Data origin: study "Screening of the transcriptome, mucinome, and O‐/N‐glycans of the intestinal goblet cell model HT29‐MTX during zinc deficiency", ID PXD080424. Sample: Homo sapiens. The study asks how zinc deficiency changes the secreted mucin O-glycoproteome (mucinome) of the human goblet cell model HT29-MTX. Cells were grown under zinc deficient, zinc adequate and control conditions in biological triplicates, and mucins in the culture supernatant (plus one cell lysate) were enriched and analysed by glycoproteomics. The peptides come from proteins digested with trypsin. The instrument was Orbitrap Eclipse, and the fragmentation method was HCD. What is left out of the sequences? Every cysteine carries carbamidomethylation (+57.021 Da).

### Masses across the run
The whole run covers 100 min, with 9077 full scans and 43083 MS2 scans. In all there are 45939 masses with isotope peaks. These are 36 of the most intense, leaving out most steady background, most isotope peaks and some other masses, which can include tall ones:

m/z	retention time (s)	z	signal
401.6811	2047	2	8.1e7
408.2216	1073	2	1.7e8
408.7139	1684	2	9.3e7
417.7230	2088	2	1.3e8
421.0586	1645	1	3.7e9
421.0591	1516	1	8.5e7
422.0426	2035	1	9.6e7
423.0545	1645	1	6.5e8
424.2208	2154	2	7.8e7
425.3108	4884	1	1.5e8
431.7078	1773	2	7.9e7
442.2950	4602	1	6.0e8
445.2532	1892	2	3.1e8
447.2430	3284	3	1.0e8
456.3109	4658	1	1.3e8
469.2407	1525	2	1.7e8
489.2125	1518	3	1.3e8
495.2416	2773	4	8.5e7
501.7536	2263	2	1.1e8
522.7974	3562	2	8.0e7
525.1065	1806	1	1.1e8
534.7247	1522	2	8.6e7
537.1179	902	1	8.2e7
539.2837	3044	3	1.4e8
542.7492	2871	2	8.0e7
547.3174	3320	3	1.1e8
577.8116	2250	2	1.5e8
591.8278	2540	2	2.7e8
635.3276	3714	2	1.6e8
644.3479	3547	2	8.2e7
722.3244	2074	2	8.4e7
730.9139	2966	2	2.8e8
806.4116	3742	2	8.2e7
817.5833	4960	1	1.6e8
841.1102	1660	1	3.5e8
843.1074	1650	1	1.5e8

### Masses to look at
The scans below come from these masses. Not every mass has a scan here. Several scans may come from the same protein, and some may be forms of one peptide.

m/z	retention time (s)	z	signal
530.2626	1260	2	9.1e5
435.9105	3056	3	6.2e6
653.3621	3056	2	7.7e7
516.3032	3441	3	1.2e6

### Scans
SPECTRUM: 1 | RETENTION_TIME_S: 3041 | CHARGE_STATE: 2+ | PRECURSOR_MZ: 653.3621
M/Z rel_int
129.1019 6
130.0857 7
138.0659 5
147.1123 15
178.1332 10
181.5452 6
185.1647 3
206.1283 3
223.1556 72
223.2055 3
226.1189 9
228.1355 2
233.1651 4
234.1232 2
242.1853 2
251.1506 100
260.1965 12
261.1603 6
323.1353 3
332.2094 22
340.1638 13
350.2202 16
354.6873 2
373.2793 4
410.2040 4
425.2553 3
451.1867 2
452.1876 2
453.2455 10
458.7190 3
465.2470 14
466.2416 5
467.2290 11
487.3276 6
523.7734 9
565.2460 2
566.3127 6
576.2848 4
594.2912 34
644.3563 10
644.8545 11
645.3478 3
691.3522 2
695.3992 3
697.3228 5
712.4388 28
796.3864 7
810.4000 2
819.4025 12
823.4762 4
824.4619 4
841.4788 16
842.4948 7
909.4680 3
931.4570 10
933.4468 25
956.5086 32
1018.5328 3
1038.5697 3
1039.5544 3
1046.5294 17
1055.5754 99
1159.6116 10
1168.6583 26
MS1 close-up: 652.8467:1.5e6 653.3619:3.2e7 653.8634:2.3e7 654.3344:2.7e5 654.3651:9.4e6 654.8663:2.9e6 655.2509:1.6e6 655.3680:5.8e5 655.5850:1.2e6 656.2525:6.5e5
Best hit: HLVDEPQNLIK (confidence 99%)
Peak labels:
129.1019	y1-H2O
130.0857	y1-NH3
147.1123	y1
223.1556	a2
226.1189	PQ internal
228.1355	NL internal
242.1853	y2-H2O
251.1506	b2
260.1965	y2
332.2094	b3-H2O
340.1638	PQN internal
350.2202	b3
373.2793	y3
410.2040	b7++
453.2455	PQNL internal
458.7190	b8-NH3++
465.2470	b4
467.2290	b8++
487.3276	y4
523.7734	b9++
576.2848	b5-H2O
594.2912	b5
644.3563	prec-H2O++
644.8545	prec-NH3++
691.3522	b6
712.4388	y6
819.4025	b7
823.4762	y7-H2O
824.4619	y7-NH3
841.4788	y7
933.4468	b8
956.5086	y8
1018.5328	a9
1046.5294	b9
1055.5754	y9
1159.6116	b10
1168.6583	y10

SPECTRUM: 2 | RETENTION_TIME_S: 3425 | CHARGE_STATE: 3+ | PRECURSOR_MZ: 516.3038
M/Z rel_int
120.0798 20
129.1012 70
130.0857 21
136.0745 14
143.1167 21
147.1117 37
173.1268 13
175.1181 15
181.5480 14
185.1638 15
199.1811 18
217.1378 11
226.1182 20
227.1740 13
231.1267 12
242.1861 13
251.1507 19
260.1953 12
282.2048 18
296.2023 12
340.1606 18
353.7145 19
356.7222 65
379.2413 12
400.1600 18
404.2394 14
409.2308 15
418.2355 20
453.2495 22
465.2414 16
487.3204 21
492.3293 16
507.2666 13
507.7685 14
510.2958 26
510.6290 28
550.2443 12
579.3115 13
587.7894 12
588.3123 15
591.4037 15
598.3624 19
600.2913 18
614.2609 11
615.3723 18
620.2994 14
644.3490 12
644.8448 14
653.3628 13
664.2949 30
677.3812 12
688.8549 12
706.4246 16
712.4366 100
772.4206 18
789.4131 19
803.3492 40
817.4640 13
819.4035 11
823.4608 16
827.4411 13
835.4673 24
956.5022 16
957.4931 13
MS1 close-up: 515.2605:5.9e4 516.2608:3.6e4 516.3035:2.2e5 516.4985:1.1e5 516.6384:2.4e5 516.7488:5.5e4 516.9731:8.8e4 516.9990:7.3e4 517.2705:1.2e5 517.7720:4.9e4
Against scan 1, the neutral mass is about 241.18 Da heavier. Recurring here: scan 1's y1, y2, y4, y6 and y8. Shifted by that mass, divided by the ion's charge: that scan's b2 to 492.3293 (b4 here), b3 to 591.4037 (b5 here), b4 to 706.4246 (b6 here), b5 to 835.4673 (b7 here), b9++ to 644.3490 (b11++ here).
Best hit: LKHLVDEPQNLIK (confidence 99%)
Peak labels:
129.1012	y1-H2O
130.0857	y1-NH3
147.1117	y1
199.1811	LI-CO internal
226.1182	PQ internal
227.1740	LI internal
242.1861	b2
251.1507	HL internal
260.1953	y2
296.2023	b5++
340.1606	PQN internal
353.7145	b6++
356.7222	y6++
379.2413	b3
409.2308	b7-H2O++
418.2355	b7++
465.2414	HLVD internal
487.3204	y4
492.3293	b4
510.2958	prec-H2O+++
510.6290	prec-NH3+++
579.3115	b10-NH3++
591.4037	b5
598.3624	y5-NH3
615.3723	y5
644.3490	b11++
644.8448	y11-NH3++
653.3628	y11++
706.4246	b6
712.4366	y6
817.4640	b7-H2O
823.4608	y7-H2O
835.4673	b7
956.5022	y8

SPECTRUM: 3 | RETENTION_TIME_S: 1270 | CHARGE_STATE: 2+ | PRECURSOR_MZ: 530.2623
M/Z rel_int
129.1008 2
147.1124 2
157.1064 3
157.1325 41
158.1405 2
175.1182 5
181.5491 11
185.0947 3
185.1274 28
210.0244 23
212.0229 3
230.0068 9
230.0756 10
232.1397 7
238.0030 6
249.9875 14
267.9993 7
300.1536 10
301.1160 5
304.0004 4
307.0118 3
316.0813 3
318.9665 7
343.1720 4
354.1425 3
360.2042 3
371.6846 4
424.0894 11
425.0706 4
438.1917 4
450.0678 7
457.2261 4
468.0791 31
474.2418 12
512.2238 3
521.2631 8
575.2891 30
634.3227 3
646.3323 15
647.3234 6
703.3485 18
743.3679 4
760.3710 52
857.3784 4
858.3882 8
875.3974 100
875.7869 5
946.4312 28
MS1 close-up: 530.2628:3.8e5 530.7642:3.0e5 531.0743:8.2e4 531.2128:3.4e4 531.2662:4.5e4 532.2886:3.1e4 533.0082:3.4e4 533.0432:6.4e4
Best hit: LADGGATNQGR (confidence 99%)
Peak labels:
157.1064	y1-H2O
157.1325	a2
175.1182	y1
185.1274	b2
230.0756	DGG internal
232.1397	y2
300.1536	b3
301.1160	ADGG internal
343.1720	y3-NH3
360.2042	y3
371.6846	y8-H2O++
474.2418	y4
521.2631	prec-H2O++
575.2891	y5
646.3323	y6
703.3485	y7
760.3710	y8
857.3784	y9-H2O
875.3974	y9
946.4312	y10

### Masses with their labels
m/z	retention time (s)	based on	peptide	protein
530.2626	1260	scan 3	LADGGATNQGR	LGALS3BP
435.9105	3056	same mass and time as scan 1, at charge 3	HLVDEPQNLIK	ALB of Bos taurus, a contaminant
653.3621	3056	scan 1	HLVDEPQNLIK	ALB of Bos taurus, a contaminant
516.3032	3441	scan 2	LKHLVDEPQNLIK	ALB of Bos taurus, a contaminant

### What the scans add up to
- Scans 1 and 2: 2 peptides of Albumin (ALB, P02769, Bos taurus), a common contaminant. These scans cover residues 400-412 of its 607 residues.